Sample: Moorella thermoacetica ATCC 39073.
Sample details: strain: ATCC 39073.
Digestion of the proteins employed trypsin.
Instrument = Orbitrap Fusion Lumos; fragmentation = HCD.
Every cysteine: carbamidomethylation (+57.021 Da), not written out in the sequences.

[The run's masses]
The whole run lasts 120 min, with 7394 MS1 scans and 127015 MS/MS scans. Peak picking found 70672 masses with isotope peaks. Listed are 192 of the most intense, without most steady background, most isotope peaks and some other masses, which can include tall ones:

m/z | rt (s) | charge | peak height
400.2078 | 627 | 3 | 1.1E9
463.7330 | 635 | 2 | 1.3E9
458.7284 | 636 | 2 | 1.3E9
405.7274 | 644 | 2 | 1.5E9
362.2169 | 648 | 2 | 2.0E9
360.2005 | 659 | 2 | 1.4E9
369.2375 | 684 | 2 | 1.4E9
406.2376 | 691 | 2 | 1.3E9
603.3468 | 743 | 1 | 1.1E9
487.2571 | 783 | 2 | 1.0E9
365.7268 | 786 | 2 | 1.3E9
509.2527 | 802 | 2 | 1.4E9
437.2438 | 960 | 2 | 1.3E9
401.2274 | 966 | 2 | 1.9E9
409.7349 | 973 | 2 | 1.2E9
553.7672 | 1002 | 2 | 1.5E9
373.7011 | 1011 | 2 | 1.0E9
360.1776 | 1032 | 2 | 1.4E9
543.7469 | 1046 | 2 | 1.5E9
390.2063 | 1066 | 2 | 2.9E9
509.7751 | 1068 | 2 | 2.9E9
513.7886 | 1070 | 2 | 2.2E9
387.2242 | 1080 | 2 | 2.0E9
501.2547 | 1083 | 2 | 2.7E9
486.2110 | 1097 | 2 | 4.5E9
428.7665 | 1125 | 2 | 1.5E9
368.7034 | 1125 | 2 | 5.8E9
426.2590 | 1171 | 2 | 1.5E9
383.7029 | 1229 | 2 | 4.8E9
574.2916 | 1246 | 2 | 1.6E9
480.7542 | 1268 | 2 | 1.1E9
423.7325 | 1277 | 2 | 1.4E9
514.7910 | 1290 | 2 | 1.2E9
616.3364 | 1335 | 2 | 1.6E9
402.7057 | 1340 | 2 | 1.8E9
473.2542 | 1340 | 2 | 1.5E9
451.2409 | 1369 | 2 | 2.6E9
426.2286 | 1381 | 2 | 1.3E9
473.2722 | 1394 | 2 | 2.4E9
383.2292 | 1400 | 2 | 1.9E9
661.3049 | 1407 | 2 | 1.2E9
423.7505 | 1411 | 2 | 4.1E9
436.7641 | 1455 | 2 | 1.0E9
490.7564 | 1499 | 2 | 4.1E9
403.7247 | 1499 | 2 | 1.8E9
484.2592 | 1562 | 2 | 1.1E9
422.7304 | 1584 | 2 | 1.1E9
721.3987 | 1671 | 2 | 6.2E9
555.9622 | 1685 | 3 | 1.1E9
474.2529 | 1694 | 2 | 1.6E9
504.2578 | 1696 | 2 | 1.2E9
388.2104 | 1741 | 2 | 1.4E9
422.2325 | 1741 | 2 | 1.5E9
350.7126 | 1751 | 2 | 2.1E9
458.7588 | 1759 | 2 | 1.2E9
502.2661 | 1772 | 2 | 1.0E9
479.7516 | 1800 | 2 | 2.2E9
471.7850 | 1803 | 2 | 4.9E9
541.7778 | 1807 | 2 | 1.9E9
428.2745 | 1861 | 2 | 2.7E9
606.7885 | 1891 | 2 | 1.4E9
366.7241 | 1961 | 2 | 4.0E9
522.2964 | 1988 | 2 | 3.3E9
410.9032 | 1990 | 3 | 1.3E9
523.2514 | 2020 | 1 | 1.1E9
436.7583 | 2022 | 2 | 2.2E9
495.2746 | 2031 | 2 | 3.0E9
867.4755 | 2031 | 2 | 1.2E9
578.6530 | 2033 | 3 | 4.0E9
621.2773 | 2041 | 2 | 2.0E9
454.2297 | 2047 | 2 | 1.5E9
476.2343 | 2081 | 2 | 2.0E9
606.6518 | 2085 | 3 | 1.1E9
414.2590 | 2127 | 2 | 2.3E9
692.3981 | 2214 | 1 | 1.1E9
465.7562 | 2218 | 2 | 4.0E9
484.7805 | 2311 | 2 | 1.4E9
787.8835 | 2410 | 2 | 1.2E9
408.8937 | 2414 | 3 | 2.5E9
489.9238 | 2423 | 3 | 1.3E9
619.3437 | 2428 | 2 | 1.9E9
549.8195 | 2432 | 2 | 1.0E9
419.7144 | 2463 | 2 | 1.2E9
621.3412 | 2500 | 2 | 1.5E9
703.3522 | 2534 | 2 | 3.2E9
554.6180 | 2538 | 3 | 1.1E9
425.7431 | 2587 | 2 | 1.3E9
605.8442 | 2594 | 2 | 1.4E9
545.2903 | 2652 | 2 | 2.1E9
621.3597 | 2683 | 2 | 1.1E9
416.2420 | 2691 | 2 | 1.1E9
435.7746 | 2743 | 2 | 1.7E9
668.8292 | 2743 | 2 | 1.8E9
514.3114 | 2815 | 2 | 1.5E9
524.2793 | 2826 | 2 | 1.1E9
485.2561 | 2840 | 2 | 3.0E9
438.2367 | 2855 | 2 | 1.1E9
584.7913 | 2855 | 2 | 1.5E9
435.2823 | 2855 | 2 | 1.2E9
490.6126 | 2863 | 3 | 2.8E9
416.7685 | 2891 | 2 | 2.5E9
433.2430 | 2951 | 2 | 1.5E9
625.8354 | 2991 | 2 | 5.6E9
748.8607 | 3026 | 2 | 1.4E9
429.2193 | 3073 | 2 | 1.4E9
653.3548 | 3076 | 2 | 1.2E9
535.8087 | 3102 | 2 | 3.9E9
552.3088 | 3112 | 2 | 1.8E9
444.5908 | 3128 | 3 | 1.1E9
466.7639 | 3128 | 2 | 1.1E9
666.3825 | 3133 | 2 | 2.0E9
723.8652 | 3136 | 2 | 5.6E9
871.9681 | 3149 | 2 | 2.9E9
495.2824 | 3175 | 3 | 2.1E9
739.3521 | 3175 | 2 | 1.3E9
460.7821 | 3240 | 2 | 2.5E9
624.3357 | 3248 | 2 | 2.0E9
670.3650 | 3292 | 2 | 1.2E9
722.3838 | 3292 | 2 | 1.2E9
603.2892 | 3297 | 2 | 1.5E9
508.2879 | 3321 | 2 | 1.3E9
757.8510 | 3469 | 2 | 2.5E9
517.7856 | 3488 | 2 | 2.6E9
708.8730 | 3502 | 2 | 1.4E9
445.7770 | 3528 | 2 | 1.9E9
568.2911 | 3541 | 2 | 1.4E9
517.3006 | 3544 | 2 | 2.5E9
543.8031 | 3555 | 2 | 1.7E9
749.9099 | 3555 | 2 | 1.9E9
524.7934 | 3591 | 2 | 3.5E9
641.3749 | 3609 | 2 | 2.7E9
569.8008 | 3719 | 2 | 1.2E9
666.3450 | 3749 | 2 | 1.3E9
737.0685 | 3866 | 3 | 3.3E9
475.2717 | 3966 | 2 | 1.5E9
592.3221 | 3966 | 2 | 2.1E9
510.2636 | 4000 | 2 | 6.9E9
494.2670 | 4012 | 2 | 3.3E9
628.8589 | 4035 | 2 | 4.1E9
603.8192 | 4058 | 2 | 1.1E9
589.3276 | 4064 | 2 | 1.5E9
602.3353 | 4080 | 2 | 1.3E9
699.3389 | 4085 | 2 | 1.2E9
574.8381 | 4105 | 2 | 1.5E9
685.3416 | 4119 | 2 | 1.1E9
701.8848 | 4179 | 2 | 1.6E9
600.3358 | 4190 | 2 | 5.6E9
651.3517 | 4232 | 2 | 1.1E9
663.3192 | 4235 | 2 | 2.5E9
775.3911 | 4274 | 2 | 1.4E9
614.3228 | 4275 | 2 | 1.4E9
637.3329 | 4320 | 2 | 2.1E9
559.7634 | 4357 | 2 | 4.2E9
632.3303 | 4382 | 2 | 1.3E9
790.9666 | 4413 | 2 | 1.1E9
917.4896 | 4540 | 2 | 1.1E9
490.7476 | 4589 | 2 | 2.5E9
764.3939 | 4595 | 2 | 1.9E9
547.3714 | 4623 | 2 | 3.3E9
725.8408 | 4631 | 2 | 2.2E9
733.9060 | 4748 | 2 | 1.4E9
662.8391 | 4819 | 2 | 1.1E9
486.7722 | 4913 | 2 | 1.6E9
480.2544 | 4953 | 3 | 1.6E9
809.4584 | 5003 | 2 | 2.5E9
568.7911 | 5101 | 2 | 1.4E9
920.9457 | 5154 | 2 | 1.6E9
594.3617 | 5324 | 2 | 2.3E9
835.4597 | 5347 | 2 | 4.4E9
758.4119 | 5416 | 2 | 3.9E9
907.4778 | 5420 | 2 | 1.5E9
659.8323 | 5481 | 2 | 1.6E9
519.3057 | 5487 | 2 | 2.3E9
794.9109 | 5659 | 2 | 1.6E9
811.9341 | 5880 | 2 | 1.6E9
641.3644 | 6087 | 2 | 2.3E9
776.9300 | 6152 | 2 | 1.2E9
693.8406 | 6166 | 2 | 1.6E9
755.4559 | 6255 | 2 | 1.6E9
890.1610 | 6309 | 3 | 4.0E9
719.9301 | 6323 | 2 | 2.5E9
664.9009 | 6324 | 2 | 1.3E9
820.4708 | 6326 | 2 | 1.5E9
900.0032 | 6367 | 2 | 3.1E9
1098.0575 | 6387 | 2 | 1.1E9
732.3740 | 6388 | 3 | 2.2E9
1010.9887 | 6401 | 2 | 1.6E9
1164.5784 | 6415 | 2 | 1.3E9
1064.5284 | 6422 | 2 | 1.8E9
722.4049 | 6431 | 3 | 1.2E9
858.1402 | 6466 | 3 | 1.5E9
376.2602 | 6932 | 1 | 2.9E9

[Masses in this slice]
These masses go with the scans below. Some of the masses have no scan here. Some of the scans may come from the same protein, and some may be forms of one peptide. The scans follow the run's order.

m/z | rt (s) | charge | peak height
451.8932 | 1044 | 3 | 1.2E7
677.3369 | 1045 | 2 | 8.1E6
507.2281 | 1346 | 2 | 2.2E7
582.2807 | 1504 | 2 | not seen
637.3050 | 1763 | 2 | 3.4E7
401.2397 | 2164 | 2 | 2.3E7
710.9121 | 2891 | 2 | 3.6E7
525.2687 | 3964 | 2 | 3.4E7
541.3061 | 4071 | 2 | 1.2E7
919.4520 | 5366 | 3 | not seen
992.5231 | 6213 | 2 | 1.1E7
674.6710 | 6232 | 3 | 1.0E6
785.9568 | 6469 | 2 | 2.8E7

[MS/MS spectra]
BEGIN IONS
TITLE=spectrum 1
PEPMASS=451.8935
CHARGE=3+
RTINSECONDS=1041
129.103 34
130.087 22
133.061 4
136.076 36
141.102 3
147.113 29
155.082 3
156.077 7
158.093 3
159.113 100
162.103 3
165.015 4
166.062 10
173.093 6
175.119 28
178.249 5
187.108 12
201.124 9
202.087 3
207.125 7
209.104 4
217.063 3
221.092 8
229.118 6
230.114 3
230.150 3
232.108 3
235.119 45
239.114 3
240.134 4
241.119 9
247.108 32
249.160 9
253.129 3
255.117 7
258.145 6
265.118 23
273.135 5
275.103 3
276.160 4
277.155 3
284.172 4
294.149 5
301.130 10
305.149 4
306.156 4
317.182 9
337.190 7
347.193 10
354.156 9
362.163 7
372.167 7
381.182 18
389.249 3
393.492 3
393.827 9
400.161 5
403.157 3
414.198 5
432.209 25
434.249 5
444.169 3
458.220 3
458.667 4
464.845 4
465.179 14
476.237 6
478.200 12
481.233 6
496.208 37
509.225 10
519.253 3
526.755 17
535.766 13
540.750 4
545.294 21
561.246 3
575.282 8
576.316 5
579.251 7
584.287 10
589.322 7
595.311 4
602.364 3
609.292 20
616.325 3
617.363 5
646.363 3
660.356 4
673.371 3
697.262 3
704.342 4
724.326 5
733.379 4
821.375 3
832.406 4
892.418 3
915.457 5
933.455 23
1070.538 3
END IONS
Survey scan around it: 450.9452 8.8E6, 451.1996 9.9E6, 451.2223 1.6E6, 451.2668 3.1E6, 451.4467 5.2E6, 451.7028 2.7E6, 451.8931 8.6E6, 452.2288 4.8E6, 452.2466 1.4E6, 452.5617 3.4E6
Interpretation: SVPHTQDLEAEK - very high, 99%
From: Chemotaxis protein CheA (Moth_0742, Q2RKH9)
Annotated peaks: y1-H2O = 129.10, y1-NH3 = 130.09, y1 = 147.11, a2 = 159.11, b2 = 187.11, y2-H2O = 258.15, y2 = 276.16, y3 = 347.19, y4-H2O = 458.22, y4 = 476.24, y9-H2O++ = 526.76, y9++ = 535.77, y10-H2O++ = 575.28, internal PHTQD = 579.25, y10++ = 584.29, y5 = 589.32, y6 = 704.34, y7 = 832.41, y8 = 933.46

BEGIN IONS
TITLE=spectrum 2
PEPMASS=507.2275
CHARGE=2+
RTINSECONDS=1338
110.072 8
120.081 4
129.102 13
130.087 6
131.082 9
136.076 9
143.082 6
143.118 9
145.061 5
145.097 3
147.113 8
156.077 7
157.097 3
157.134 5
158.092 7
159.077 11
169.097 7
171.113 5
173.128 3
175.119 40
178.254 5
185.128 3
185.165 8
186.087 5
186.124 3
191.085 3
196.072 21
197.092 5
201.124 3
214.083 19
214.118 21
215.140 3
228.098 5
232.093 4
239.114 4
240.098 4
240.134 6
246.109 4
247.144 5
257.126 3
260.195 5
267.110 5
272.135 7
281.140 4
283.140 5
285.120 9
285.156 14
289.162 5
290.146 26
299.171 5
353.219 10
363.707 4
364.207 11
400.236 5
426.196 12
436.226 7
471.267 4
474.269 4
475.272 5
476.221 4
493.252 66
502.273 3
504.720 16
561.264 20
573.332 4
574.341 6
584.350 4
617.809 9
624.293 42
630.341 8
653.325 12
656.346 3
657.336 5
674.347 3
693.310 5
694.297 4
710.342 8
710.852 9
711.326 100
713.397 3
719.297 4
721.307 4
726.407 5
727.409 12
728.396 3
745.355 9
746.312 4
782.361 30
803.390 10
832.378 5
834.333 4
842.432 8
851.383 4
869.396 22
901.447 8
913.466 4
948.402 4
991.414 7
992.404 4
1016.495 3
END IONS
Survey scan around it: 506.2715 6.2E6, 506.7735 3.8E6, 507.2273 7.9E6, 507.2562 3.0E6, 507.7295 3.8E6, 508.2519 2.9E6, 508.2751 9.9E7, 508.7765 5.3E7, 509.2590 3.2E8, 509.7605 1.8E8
Interpretation: GSSASMGFNR - very high, 99%
From: Chemotaxis protein CheA (Moth_0742, Q2RKH9)
Annotated peaks: imm. F = 120.08, internal SA-CO = 131.08, b2 = 145.06, y1-NH3 = 158.09, internal SA = 159.08, y1 = 175.12, b3-H2O = 214.08, internal SSA-H2O = 228.10, b3 = 232.09, internal SSA = 246.11, y2-NH3 = 272.14, b4-H2O = 285.12, y2 = 289.16, y8-H2O++ = 426.20, y3 = 436.23, y4-NH3 = 476.22, y4 = 493.25, y5 = 624.29, y6-H2O = 693.31, y6-NH3 = 694.30, y6 = 711.33, y7 = 782.36, y8-H2O = 851.38, y8 = 869.40

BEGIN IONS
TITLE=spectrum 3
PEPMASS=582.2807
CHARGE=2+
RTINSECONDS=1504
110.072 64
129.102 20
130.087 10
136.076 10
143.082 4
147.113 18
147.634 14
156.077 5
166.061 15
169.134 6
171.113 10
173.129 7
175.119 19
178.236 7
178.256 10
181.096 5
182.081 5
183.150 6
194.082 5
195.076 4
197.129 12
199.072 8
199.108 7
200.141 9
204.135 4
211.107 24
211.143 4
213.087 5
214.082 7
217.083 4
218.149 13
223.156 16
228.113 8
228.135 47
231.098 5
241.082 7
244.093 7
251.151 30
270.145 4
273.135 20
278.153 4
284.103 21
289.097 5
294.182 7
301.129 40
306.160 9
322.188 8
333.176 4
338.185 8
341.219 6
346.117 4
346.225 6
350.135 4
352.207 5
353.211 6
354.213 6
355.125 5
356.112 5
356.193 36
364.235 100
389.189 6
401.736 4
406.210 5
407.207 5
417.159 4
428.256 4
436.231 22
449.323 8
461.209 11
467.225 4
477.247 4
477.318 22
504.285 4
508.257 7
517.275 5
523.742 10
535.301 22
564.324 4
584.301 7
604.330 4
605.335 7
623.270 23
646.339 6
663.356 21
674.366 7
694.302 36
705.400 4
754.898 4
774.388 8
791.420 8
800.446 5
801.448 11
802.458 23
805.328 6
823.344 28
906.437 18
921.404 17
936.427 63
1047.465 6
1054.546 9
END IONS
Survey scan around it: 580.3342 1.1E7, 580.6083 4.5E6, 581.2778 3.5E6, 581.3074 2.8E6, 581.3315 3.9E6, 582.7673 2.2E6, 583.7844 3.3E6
Interpretation: VQLEAGCQMK - very high, 99%
From: Chemotaxis protein CheA (Moth_0742, Q2RKH9)
Annotated peaks: y1-H2O = 129.10, y1-NH3 = 130.09, y1 = 147.11, a2 = 200.14, b2-NH3 = 211.11, b2 = 228.14, y2 = 278.15, internal AGC = 289.10, b3 = 341.22, internal GCQ = 346.12, y3-NH3 = 389.19, y3 = 406.21, internal AGCQ = 417.16, y9-H2O++ = 523.74, y5 = 623.27, y6 = 694.30, y7-H2O = 805.33, y7 = 823.34, y8 = 936.43, y9-NH3 = 1047.47
Probably mixed in: EEDQQVNFR (2+), giving y1 = 175.12, y2 = 322.19, y3 = 436.23, y4 = 535.30, y5 = 663.36, y6 = 791.42

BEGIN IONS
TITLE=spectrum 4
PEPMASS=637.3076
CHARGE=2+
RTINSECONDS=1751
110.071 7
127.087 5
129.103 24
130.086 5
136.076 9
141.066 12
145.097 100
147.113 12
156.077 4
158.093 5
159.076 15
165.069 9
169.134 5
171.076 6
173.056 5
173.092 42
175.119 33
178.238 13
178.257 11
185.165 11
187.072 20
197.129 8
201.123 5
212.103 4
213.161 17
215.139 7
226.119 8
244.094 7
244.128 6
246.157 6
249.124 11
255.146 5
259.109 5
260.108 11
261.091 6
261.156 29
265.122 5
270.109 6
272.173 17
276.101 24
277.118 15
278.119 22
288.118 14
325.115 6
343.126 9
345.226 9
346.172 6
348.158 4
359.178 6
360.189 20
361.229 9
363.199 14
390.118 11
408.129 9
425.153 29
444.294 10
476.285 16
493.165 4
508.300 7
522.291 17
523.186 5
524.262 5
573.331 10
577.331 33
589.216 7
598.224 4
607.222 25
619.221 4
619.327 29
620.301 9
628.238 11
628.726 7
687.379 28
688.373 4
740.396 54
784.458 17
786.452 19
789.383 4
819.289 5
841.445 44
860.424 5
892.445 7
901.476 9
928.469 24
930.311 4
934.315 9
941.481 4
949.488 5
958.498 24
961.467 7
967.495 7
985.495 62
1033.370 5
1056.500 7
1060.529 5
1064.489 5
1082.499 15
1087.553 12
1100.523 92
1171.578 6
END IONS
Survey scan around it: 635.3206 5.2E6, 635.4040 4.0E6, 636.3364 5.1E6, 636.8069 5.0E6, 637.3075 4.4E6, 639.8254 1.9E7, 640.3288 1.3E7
Interpretation: GEEGDVNEVVAR - very high, 99%
From: Chemotaxis protein CheA (Moth_0742, Q2RKH9)
Annotated peaks: y1-NH3 = 158.09, a2 = 159.08, y1 = 175.12, b2 = 187.07, y2 = 246.16, a3 = 288.12, y3 = 345.23, y4 = 444.29, y5 = 573.33, y6 = 687.38, y7 = 786.45, y8 = 901.48, y9 = 958.50
Probably mixed in: TADGSTYTLTSR (2+), giving b2 = 173.09, y3 = 363.20, y4 = 476.29, y5 = 577.33, y6 = 740.40, y7 = 841.45, y9 = 985.50, y10 = 1100.52

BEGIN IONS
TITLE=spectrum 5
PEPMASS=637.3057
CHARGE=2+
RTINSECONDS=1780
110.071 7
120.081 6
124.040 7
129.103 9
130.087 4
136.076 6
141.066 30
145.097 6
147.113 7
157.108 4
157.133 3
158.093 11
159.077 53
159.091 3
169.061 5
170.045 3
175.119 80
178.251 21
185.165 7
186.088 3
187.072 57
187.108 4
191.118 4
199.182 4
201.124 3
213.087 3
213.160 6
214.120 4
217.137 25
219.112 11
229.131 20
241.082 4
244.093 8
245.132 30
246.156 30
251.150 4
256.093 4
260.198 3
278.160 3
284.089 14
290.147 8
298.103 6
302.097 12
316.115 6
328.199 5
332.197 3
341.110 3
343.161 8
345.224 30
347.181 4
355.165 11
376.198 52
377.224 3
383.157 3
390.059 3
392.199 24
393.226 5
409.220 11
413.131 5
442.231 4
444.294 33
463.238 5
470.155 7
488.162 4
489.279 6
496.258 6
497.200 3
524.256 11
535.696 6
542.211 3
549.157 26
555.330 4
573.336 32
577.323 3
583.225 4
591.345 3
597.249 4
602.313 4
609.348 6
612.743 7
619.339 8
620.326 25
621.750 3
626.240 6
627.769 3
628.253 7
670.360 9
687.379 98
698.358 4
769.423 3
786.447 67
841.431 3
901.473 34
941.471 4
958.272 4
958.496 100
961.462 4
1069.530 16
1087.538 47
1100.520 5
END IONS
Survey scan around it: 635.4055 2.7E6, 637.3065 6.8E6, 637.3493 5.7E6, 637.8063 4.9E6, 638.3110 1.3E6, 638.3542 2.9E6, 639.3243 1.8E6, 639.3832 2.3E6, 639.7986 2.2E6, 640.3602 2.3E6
Same precursor as scan 4 and at about the same time. Recurring here: scan 4's y2, y3, y4, y5, y6, y7, y8 and y9.
Interpretation: GEEGDVNEVVAR - very high, 99%
From: Chemotaxis protein CheA (Moth_0742, Q2RKH9)
Annotated peaks: y1-H2O = 157.11, y1-NH3 = 158.09, a2 = 159.08, b2-H2O = 169.06, y1 = 175.12, b2 = 187.07, internal VN = 214.12, y2-NH3 = 229.13, internal NE = 244.09, y2 = 246.16, internal EGD-H2O = 284.09, b3-H2O = 298.10, internal EGD = 302.10, b3 = 316.12, y3-NH3 = 328.20, internal VNE = 343.16, y3 = 345.22, y8-H2O++ = 442.23, y4 = 444.29, b5-H2O = 470.16, b5 = 488.16, y5-H2O = 555.33, y5 = 573.34, y6 = 687.38, y7-NH3 = 769.42, y7 = 786.45, y8 = 901.47, y9-NH3 = 941.47, y9 = 958.50, y10-H2O = 1069.53, y10 = 1087.54

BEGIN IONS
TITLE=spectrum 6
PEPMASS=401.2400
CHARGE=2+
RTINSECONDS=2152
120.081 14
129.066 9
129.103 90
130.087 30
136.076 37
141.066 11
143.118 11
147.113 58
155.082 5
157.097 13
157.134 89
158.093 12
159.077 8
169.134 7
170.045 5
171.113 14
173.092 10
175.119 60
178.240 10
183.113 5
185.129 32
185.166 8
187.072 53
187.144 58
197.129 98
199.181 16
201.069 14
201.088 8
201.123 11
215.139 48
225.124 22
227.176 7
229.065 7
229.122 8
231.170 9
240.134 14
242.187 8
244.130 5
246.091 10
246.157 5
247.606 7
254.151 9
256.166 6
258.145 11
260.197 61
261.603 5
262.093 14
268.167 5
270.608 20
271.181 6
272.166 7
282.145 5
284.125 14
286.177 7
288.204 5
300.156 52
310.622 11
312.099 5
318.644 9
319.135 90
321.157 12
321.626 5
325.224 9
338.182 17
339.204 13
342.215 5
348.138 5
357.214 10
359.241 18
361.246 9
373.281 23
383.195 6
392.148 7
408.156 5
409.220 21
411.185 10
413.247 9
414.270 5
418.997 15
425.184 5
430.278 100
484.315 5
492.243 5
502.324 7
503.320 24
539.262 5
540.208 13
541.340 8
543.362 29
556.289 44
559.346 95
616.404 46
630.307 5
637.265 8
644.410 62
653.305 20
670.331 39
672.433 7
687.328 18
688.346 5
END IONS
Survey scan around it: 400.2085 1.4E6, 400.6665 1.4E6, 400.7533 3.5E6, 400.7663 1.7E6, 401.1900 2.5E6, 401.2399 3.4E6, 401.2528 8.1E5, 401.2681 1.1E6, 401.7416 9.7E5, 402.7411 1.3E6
Interpretation: ELGEIIK - very high, 99%
From: Chemotaxis protein CheA (Moth_0742, Q2RKH9)
Annotated peaks: y1-H2O = 129.10, y1-NH3 = 130.09, y1 = 147.11, a2 = 215.14, b2-H2O = 225.12, y2-H2O = 242.19, y2 = 260.20, b3-H2O = 282.15, b3 = 300.16, y3 = 373.28, b4-H2O = 411.19, y4-H2O = 484.32, y4 = 502.32, y5-H2O = 541.34, y5 = 559.35, y6 = 672.43

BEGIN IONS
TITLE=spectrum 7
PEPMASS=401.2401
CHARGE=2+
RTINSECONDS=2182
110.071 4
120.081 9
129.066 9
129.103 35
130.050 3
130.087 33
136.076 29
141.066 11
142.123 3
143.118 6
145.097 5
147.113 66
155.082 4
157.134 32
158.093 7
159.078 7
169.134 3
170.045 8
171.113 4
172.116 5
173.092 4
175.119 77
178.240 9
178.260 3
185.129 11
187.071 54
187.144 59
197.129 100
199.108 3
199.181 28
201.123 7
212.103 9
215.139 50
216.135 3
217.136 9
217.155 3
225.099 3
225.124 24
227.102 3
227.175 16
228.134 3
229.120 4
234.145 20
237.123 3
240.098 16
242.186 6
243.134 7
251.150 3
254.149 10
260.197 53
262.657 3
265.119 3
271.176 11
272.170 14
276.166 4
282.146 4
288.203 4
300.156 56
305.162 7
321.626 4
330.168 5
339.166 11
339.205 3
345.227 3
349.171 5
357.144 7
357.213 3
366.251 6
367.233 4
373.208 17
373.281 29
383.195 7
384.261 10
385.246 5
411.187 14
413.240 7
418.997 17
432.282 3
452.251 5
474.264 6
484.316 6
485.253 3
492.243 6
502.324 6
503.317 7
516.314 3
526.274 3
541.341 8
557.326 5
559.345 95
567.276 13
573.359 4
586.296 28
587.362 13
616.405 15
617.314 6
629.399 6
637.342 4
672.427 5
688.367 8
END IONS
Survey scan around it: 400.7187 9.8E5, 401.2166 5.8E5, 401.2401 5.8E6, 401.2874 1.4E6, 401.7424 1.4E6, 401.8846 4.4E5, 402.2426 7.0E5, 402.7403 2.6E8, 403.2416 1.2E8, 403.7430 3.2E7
Same precursor as scan 6 and at about the same time. Shared peaks include that scan's b3, y1, y2, y3, y4, y5 and y6.
Interpretation: ELGEIIK - very high, 99%
From: Chemotaxis protein CheA (Moth_0742, Q2RKH9)
Annotated peaks: y1-H2O = 129.10, y1-NH3 = 130.09, y1 = 147.11, a2 = 215.14, b2-H2O = 225.12, y2-H2O = 242.19, b2 = 243.13, y2 = 260.20, b3-H2O = 282.15, b3 = 300.16, y3 = 373.28, b4-H2O = 411.19, internal LGEI = 413.24, y4-H2O = 484.32, y4 = 502.32, y5 = 559.35, y6 = 672.43

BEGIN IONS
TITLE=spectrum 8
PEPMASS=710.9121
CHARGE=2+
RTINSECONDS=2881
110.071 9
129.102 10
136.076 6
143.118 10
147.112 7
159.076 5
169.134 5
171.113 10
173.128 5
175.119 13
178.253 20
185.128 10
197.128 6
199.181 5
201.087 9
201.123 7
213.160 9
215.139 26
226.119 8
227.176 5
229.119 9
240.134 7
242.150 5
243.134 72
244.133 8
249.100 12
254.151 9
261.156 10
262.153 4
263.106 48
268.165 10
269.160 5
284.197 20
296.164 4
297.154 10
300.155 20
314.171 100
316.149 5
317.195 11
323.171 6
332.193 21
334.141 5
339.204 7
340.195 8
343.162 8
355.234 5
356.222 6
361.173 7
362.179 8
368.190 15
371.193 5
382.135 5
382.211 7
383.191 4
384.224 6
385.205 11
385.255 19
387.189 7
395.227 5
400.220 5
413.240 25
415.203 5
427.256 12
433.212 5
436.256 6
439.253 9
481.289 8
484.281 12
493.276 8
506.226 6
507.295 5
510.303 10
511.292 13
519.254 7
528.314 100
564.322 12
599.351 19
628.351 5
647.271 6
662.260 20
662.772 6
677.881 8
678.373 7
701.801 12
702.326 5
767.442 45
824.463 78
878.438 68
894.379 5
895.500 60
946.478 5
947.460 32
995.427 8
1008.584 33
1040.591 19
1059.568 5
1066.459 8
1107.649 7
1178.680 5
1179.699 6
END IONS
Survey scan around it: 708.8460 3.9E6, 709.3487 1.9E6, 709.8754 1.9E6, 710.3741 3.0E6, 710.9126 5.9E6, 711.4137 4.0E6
Interpretation: LEAVLAGPAAPVANK - very high, 99%
From: Chemotaxis protein CheA (Moth_0742, Q2RKH9)
Annotated peaks: y1-H2O = 129.10, internal AV-CO = 143.12, y1 = 147.11, internal PV-CO = 169.13, internal AV = 171.11, internal LA = 185.13, internal PV = 197.13, internal EA = 201.09, internal VL = 213.16, a2 = 215.14, internal AGP = 226.12, internal PAA = 240.13, internal LAG = 242.15, b2 = 243.13, y2 = 261.16, internal APV = 268.17, internal AVL = 284.20, b3-H2O = 296.16, internal AGPA = 297.15, internal EAV = 300.16, b3 = 314.17, y3 = 332.19, internal LAGP = 339.20, internal AVLA = 355.23, internal PVAN = 382.21, y8++ = 384.22, b4-H2O = 395.23, b4 = 413.24, internal PAAPV = 436.26, internal PAAPVA = 507.30, y5-NH3 = 511.29, y5 = 528.31, y6 = 599.35, y8 = 767.44, y9 = 824.46, y10 = 895.50, y11 = 1008.58, y12 = 1107.65, y13 = 1178.68

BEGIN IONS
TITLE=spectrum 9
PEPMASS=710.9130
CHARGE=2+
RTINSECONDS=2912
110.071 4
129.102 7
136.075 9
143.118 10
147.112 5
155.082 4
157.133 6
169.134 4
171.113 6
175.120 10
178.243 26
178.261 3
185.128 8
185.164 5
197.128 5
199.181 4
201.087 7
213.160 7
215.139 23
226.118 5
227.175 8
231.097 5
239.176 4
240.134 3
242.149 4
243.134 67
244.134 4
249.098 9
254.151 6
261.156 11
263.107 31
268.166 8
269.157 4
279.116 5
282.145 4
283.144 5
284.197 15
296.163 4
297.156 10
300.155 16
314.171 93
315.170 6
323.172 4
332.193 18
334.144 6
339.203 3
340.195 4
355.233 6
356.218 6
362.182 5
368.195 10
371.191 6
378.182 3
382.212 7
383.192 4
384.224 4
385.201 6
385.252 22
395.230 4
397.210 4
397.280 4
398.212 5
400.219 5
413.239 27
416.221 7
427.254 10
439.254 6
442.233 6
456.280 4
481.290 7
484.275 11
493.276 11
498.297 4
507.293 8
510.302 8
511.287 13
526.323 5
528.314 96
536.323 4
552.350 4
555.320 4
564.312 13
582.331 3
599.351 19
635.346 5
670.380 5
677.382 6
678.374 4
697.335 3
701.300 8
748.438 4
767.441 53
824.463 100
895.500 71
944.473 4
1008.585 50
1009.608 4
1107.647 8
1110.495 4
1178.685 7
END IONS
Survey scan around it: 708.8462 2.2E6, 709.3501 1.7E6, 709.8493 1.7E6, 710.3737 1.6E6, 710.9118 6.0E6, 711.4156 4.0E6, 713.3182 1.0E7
Same precursor as scan 8. Shared peaks include scan 8's y6, y8, y8++, y9, y10, y11, y12 and y13.
Interpretation: LEAVLAGPAAPVANK - very high, 99%
From: Chemotaxis protein CheA (Moth_0742, Q2RKH9)
Annotated peaks: y1-H2O = 129.10, internal AV-CO = 143.12, y1 = 147.11, internal GP = 155.08, internal LA-CO = 157.13, internal PV-CO = 169.13, internal AV = 171.11, internal LA = 185.13, internal VL-CO = 185.16, internal PV = 197.13, internal EA = 201.09, internal VL = 213.16, a2 = 215.14, internal AGP = 226.12, internal PAA = 240.13, internal LAG = 242.15, b2 = 243.13, y2 = 261.16, internal APV = 268.17, internal EAV-H2O = 282.15, internal AVL = 284.20, b3-H2O = 296.16, internal AGPA = 297.16, internal EAV = 300.16, b3 = 314.17, y3-NH3 = 315.17, y3 = 332.19, internal LAGP = 339.20, internal AVLA = 355.23, y8++ = 384.22, b4-H2O = 395.23, b4 = 413.24, internal PAAPVA = 507.29, y5-NH3 = 511.29, b5 = 526.32, y5 = 528.31, y6 = 599.35, y8 = 767.44, y9 = 824.46, y10 = 895.50, y11 = 1008.59, y12 = 1107.65, y13 = 1178.69

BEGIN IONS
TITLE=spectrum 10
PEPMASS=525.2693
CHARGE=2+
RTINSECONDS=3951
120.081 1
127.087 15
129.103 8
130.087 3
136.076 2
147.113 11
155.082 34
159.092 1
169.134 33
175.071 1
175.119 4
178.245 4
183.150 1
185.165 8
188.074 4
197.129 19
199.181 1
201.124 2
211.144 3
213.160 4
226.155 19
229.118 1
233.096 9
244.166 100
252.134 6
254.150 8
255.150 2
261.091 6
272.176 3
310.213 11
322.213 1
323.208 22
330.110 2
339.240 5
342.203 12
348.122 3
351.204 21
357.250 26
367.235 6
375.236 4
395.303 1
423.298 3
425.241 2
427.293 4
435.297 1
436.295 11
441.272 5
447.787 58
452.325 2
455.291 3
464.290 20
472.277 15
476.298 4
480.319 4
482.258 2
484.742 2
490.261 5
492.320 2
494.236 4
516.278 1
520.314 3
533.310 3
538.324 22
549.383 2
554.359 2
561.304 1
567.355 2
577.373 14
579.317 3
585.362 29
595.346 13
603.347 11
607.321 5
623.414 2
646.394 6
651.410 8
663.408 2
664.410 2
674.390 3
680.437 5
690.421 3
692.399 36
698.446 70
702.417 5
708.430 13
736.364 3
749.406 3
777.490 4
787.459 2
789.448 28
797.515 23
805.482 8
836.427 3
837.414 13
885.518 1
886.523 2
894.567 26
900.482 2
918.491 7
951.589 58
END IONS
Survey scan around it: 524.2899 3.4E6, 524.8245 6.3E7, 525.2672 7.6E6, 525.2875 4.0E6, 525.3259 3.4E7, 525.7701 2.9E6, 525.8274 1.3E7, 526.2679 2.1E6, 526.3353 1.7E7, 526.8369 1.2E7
Interpretation: MESVLDSLR - high, 90%
From: Chemotaxis protein CheA (Moth_0742, Q2RKH9)
Annotated peaks: y1 = 175.12, a2 = 233.10, b2 = 261.09, b3-H2O = 330.11, b3 = 348.12, y3 = 375.24, y4 = 490.26, y5 = 603.35, y6 = 702.42, y7 = 789.45, y8-H2O = 900.48, y8 = 918.49

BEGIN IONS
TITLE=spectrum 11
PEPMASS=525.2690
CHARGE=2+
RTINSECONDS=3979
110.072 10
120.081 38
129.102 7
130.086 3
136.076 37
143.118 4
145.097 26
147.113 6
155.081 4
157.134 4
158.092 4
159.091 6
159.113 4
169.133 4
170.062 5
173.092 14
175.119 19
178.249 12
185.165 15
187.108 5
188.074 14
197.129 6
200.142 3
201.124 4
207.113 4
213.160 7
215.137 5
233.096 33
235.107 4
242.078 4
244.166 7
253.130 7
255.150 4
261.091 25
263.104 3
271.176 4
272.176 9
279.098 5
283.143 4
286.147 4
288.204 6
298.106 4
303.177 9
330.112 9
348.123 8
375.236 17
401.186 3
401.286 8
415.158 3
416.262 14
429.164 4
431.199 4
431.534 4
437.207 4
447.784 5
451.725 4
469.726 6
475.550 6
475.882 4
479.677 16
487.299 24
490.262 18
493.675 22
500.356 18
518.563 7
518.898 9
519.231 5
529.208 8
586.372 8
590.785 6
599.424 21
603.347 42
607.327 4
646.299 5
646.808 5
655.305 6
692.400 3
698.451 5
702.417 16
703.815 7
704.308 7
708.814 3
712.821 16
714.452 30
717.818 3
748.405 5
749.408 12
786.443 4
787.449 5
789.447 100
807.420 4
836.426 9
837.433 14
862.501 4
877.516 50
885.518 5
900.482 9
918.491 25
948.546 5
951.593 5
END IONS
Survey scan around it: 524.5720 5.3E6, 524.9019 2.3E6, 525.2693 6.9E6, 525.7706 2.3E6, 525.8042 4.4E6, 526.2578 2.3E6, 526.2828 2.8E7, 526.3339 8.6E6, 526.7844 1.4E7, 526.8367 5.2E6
The same precursor as scan 10 and at about the same time. Shared peaks include scan 10's b3, y1, y3, y4, y5, y6, y7 and y8.
Interpretation: MESVLDSLR - very high, 99%
From: Chemotaxis protein CheA (Moth_0742, Q2RKH9)
Annotated peaks: y1-NH3 = 158.09, y1 = 175.12, a2 = 233.10, b2 = 261.09, y2-NH3 = 271.18, y2 = 288.20, b3-H2O = 330.11, b3 = 348.12, y3 = 375.24, y4 = 490.26, y5 = 603.35, y6 = 702.42, y7 = 789.45, y8-H2O = 900.48, y8 = 918.49
Probably mixed in: TAYDVVLLR (2+), giving b2 = 173.09, y3 = 401.29, y4 = 500.36, y5 = 599.42, y6 = 714.45, y7 = 877.52, y8 = 948.55

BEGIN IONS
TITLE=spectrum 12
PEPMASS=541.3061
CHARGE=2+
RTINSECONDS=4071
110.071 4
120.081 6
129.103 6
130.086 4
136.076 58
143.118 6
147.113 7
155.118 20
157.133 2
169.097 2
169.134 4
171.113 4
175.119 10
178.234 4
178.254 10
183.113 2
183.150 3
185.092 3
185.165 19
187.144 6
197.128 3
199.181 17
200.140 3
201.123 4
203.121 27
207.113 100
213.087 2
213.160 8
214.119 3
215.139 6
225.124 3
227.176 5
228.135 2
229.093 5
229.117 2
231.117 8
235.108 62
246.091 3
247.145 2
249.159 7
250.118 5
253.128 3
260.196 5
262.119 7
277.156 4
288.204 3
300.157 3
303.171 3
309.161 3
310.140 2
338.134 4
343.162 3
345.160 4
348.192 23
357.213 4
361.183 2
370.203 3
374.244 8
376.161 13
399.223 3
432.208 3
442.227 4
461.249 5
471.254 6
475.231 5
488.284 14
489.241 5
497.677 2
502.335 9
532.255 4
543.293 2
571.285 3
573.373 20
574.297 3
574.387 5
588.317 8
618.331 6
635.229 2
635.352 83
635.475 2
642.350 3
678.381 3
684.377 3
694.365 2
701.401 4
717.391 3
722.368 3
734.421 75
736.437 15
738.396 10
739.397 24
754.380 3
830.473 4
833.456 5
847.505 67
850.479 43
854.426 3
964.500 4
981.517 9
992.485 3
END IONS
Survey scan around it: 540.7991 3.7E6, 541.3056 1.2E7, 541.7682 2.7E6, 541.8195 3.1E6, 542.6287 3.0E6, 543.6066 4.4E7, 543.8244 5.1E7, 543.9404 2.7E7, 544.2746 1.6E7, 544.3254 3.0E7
Interpretation: AYLVFNNLK - very high, 99%
From: Chemotaxis protein CheA (Moth_0742, Q2RKH9)
Annotated peaks: imm. F = 120.08, y1-H2O = 129.10, y1-NH3 = 130.09, imm. Y = 136.08, y1 = 147.11, internal LV-CO = 185.17, internal NL-CO = 200.14, a2 = 207.11, internal LV = 213.16, internal NL = 228.14, internal NN = 229.09, b2 = 235.11, internal VF = 247.15, internal YL-CO = 249.16, y2 = 260.20, internal FN = 262.12, internal YL = 277.16, b3 = 348.19, y3-NH3 = 357.21, y3 = 374.24, internal FNN = 376.16, y4-NH3 = 471.25, internal VFNN = 475.23, y4 = 488.28, y5-NH3 = 618.33, y5 = 635.35, y6-NH3 = 717.39, y6 = 734.42, y7-NH3 = 830.47, y7 = 847.51
Probably mixed in: VMNYATLLR (2+), giving y1 = 175.12, b2 = 231.12, y2 = 288.20, b3 = 345.16, y4 = 502.34, y5 = 573.37, y6 = 736.44, y7 = 850.48, y8 = 981.52

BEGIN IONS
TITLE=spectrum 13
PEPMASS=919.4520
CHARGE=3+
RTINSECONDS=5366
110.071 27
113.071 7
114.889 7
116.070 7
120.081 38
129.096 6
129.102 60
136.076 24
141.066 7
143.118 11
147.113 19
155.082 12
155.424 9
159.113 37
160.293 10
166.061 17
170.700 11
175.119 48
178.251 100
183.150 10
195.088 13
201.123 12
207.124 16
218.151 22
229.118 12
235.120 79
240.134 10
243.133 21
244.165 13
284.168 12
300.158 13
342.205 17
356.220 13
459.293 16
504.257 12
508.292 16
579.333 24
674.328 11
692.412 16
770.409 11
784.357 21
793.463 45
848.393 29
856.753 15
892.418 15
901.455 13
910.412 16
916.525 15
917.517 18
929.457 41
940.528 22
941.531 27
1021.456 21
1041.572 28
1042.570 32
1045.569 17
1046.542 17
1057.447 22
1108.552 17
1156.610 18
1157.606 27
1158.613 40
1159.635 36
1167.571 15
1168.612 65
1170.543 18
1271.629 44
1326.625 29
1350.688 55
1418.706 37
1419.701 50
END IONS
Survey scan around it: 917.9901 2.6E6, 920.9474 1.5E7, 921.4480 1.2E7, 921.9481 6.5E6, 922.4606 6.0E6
Interpretation: SVPHTQ[Deamidated]DLEAEKFDDTFTLAFVSR with an M+2 precursor - moderate, 75% / SVPHTQDLEAEKFDDTFTLAFVSR with an M+3 precursor - very low, 15%
From: Chemotaxis protein CheA (Moth_0742, Q2RKH9)
Annotated peaks for the first candidate: imm. H = 110.07, imm. F = 120.08, a2 = 159.11, y1 = 175.12, b5-H2O = 504.26, y4 = 508.29, y5 = 579.33, y6 = 692.41, y7 = 793.46, b15-H2O++ = 848.39, y22+++ = 856.75, y16-H2O++ = 929.46, y8 = 940.53, y8 isotope = 941.53, y9 = 1041.57, y9 isotope = 1042.57, y10 = 1156.61, y10 isotope = 1157.61, y10 2nd isotope = 1158.61, y20++ = 1167.57, y11 = 1271.63, y12 = 1418.71, y12 isotope = 1419.70

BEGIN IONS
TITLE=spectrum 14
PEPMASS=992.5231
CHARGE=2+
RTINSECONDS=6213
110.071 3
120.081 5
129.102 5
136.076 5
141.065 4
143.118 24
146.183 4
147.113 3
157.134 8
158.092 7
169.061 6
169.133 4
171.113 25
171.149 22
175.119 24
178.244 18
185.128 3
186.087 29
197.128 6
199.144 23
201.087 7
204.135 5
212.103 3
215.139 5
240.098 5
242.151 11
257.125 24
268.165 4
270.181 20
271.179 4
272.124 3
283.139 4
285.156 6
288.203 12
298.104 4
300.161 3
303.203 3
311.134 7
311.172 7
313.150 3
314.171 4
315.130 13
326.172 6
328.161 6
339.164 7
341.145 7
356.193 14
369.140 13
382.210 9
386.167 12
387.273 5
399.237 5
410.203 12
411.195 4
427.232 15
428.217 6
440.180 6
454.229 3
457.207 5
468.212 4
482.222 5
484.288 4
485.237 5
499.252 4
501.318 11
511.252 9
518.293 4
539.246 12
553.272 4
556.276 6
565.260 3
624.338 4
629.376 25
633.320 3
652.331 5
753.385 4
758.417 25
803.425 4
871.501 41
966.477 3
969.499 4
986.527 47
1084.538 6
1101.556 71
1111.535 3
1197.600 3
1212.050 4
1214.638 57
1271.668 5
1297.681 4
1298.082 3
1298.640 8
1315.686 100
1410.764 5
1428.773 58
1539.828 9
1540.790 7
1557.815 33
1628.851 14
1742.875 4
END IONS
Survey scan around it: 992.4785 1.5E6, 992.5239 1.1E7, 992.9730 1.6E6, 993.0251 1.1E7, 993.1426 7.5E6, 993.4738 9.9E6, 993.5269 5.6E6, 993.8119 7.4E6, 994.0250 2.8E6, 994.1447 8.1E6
Interpretation: AVANAELTLDDIEQNVIR - very high, 99%
From: Chemotaxis protein CheA (Moth_0742, Q2RKH9)
Annotated peaks: a2 = 143.12, y1-NH3 = 158.09, b2 = 171.11, y1 = 175.12, internal AN = 186.09, internal LT-H2O = 197.13, internal AE = 201.09, internal LT = 215.14, b3 = 242.15, internal ANA = 257.13, y2-NH3 = 271.18, internal VAN = 285.16, y2 = 288.20, internal AEL = 314.17, internal NAE = 315.13, b4-NH3 = 339.16, b4 = 356.19, internal ANAE = 386.17, y3 = 387.27, a5 = 399.24, b5-NH3 = 410.20, b5 = 427.23, internal NAEL = 428.22, y4-NH3 = 484.29, internal IEQN = 485.24, y4 = 501.32, b6-NH3 = 539.25, b6 = 556.28, y5 = 629.38, b7-NH3 = 652.33, b8-NH3 = 753.39, y6 = 758.42, y7 = 871.50, y8-NH3 = 969.50, y8 = 986.53, y9-NH3 = 1084.54, y9 = 1101.56, y10 = 1214.64, y11-H2O = 1297.68, y11 = 1315.69, y12-H2O = 1410.76, y12 = 1428.77, y13-NH3 = 1540.79, y13 = 1557.82, y14 = 1628.85

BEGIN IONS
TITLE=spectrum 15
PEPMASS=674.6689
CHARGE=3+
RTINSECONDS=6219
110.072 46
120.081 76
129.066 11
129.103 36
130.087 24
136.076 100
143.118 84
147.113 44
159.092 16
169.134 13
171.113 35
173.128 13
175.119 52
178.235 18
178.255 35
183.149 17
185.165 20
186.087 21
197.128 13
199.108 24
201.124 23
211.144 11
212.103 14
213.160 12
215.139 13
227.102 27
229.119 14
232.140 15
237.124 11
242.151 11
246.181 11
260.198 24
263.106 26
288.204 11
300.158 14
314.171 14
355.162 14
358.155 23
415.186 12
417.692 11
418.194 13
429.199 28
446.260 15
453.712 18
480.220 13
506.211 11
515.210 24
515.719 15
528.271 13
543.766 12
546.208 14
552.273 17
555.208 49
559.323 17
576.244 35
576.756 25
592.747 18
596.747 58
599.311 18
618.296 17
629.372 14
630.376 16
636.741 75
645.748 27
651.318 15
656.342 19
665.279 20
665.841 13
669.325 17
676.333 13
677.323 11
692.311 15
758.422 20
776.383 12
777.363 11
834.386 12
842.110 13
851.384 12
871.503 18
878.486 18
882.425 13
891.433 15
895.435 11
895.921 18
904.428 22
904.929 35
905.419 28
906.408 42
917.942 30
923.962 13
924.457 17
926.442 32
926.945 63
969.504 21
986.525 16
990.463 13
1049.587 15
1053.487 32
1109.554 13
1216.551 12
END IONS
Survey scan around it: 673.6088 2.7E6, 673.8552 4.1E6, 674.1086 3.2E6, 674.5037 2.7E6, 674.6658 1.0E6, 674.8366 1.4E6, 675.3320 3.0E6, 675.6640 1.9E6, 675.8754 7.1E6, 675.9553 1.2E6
Against scan 14, this peptide measures about 37.95 Da heavier. The peaks in common include that scan's b2, b3, y1, y2, y5, y6, y7 and y8.
Interpretation: AVANAELTLDDIEQNVIR, carrying a potassium ion in place of a proton (+37.956 Da) at an undetermined site - high, 90%
From: Chemotaxis protein CheA (Moth_0742, Q2RKH9)
Annotated peaks: a2 = 143.12, b2 = 171.11, y1 = 175.12, b3 = 242.15, y2 = 288.20, y10-NH3++ = 618.30, y5 = 629.37, y11++ = 677.32, y6 = 758.42, y7 = 871.50, y15-NH3++ = 882.43, y16-NH3++ = 917.94, y16++ = 926.44, y16++ isotope = 926.95, y8-NH3 = 969.50, y8 = 986.53

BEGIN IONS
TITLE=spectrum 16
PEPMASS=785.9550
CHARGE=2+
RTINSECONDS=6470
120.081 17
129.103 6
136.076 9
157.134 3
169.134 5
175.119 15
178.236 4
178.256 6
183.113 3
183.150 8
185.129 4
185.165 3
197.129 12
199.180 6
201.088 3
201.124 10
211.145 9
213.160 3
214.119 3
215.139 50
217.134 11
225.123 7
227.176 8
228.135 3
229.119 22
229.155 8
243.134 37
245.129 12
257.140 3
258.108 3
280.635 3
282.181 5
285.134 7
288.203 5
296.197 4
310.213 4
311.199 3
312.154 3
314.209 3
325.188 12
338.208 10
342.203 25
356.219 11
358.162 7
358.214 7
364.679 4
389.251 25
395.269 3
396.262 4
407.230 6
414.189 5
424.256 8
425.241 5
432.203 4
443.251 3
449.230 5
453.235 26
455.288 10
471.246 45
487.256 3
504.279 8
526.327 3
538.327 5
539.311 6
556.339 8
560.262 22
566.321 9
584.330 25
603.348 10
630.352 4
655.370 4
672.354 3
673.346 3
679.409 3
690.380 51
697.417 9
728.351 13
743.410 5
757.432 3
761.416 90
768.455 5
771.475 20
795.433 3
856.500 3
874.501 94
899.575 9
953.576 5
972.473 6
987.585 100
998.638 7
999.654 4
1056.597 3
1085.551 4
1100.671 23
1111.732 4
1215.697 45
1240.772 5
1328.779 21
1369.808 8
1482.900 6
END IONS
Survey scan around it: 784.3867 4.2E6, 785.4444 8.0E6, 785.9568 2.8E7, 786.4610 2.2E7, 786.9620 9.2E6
Interpretation: EIIDILLASVDTLR - very high, 99%
From: Chemotaxis protein CheA (Moth_0742, Q2RKH9)
Annotated peaks: internal LA-CO = 157.13, y1 = 175.12, internal LA = 185.13, internal II-CO = 199.18, internal ID-CO = 201.12, a2 = 215.14, b2-H2O = 225.12, internal II = 227.18, internal ID = 229.12, b2 = 243.13, y2 = 288.20, b3-H2O = 338.21, internal IID = 342.20, b3 = 356.22, y3 = 389.25, a4 = 443.25, b4-H2O = 453.24, internal IIDI = 455.29, b4 = 471.25, y4-NH3 = 487.26, y4 = 504.28, a5 = 556.34, b5-H2O = 566.32, b5 = 584.33, y5 = 603.35, b6-H2O = 679.41, y6 = 690.38, b6 = 697.42, y7-H2O = 743.41, y7 = 761.42, y8 = 874.50, y9 = 987.59, y10 = 1100.67, y11 = 1215.70, y12 = 1328.78
Probably mixed in: HFFQPAPFLFPLNVIEELVKPVSLSLR (4+), giving b2 = 285.13, b3 = 432.20, b4 = 560.26, b6 = 728.35, y7 = 771.48, y8 = 899.58, b8 = 972.47, y9 = 998.64, y11 = 1240.77, y12 = 1369.81, y13 = 1482.90

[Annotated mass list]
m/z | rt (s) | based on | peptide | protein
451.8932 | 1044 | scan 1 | SVPHTQDLEAEK | Chemotaxis protein CheA (Q2RKH9)
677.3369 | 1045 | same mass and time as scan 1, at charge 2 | SVPHTQDLEAEK | Chemotaxis protein CheA (Q2RKH9)
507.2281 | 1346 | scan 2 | GSSASMGFNR | Chemotaxis protein CheA (Q2RKH9)
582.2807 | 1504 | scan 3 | VQLEAGCQMK | Chemotaxis protein CheA (Q2RKH9)
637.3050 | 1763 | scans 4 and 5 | GEEGDVNEVVAR | Chemotaxis protein CheA (Q2RKH9)
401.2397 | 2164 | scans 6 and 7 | ELGEIIK | Chemotaxis protein CheA (Q2RKH9)
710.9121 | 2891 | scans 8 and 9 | LEAVLAGPAAPVANK | Chemotaxis protein CheA (Q2RKH9)
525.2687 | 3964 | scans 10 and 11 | MESVLDSLR | Chemotaxis protein CheA (Q2RKH9)
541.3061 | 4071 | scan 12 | AYLVFNNLK | Chemotaxis protein CheA (Q2RKH9)
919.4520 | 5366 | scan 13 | SVPHTQ[Deamidated]DLEAEKFDDTFTLAFVSR with an M+2 precursor (uncertain) | Chemotaxis protein CheA (Q2RKH9)
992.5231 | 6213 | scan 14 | AVANAELTLDDIEQNVIR | Chemotaxis protein CheA (Q2RKH9)
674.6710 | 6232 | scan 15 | AVANAELTLDDIEQNVIR plus a potassium ion in place of a proton (+37.956 Da), site not determined | Chemotaxis protein CheA (Q2RKH9)
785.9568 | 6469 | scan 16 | EIIDILLASVDTLR | Chemotaxis protein CheA (Q2RKH9)

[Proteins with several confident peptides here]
- Scans 1, 2, 3, 4, 5, 6, 7, 8, 9, 10, 11, 12, 13, 14, 15 and 16: 11 peptides of Chemotaxis protein CheA (Moth_0742, Q2RKH9). These scans cover residues 53-62, 70-78, 87-100, 111-155, 169-178 and 182-221 of its 685 residues.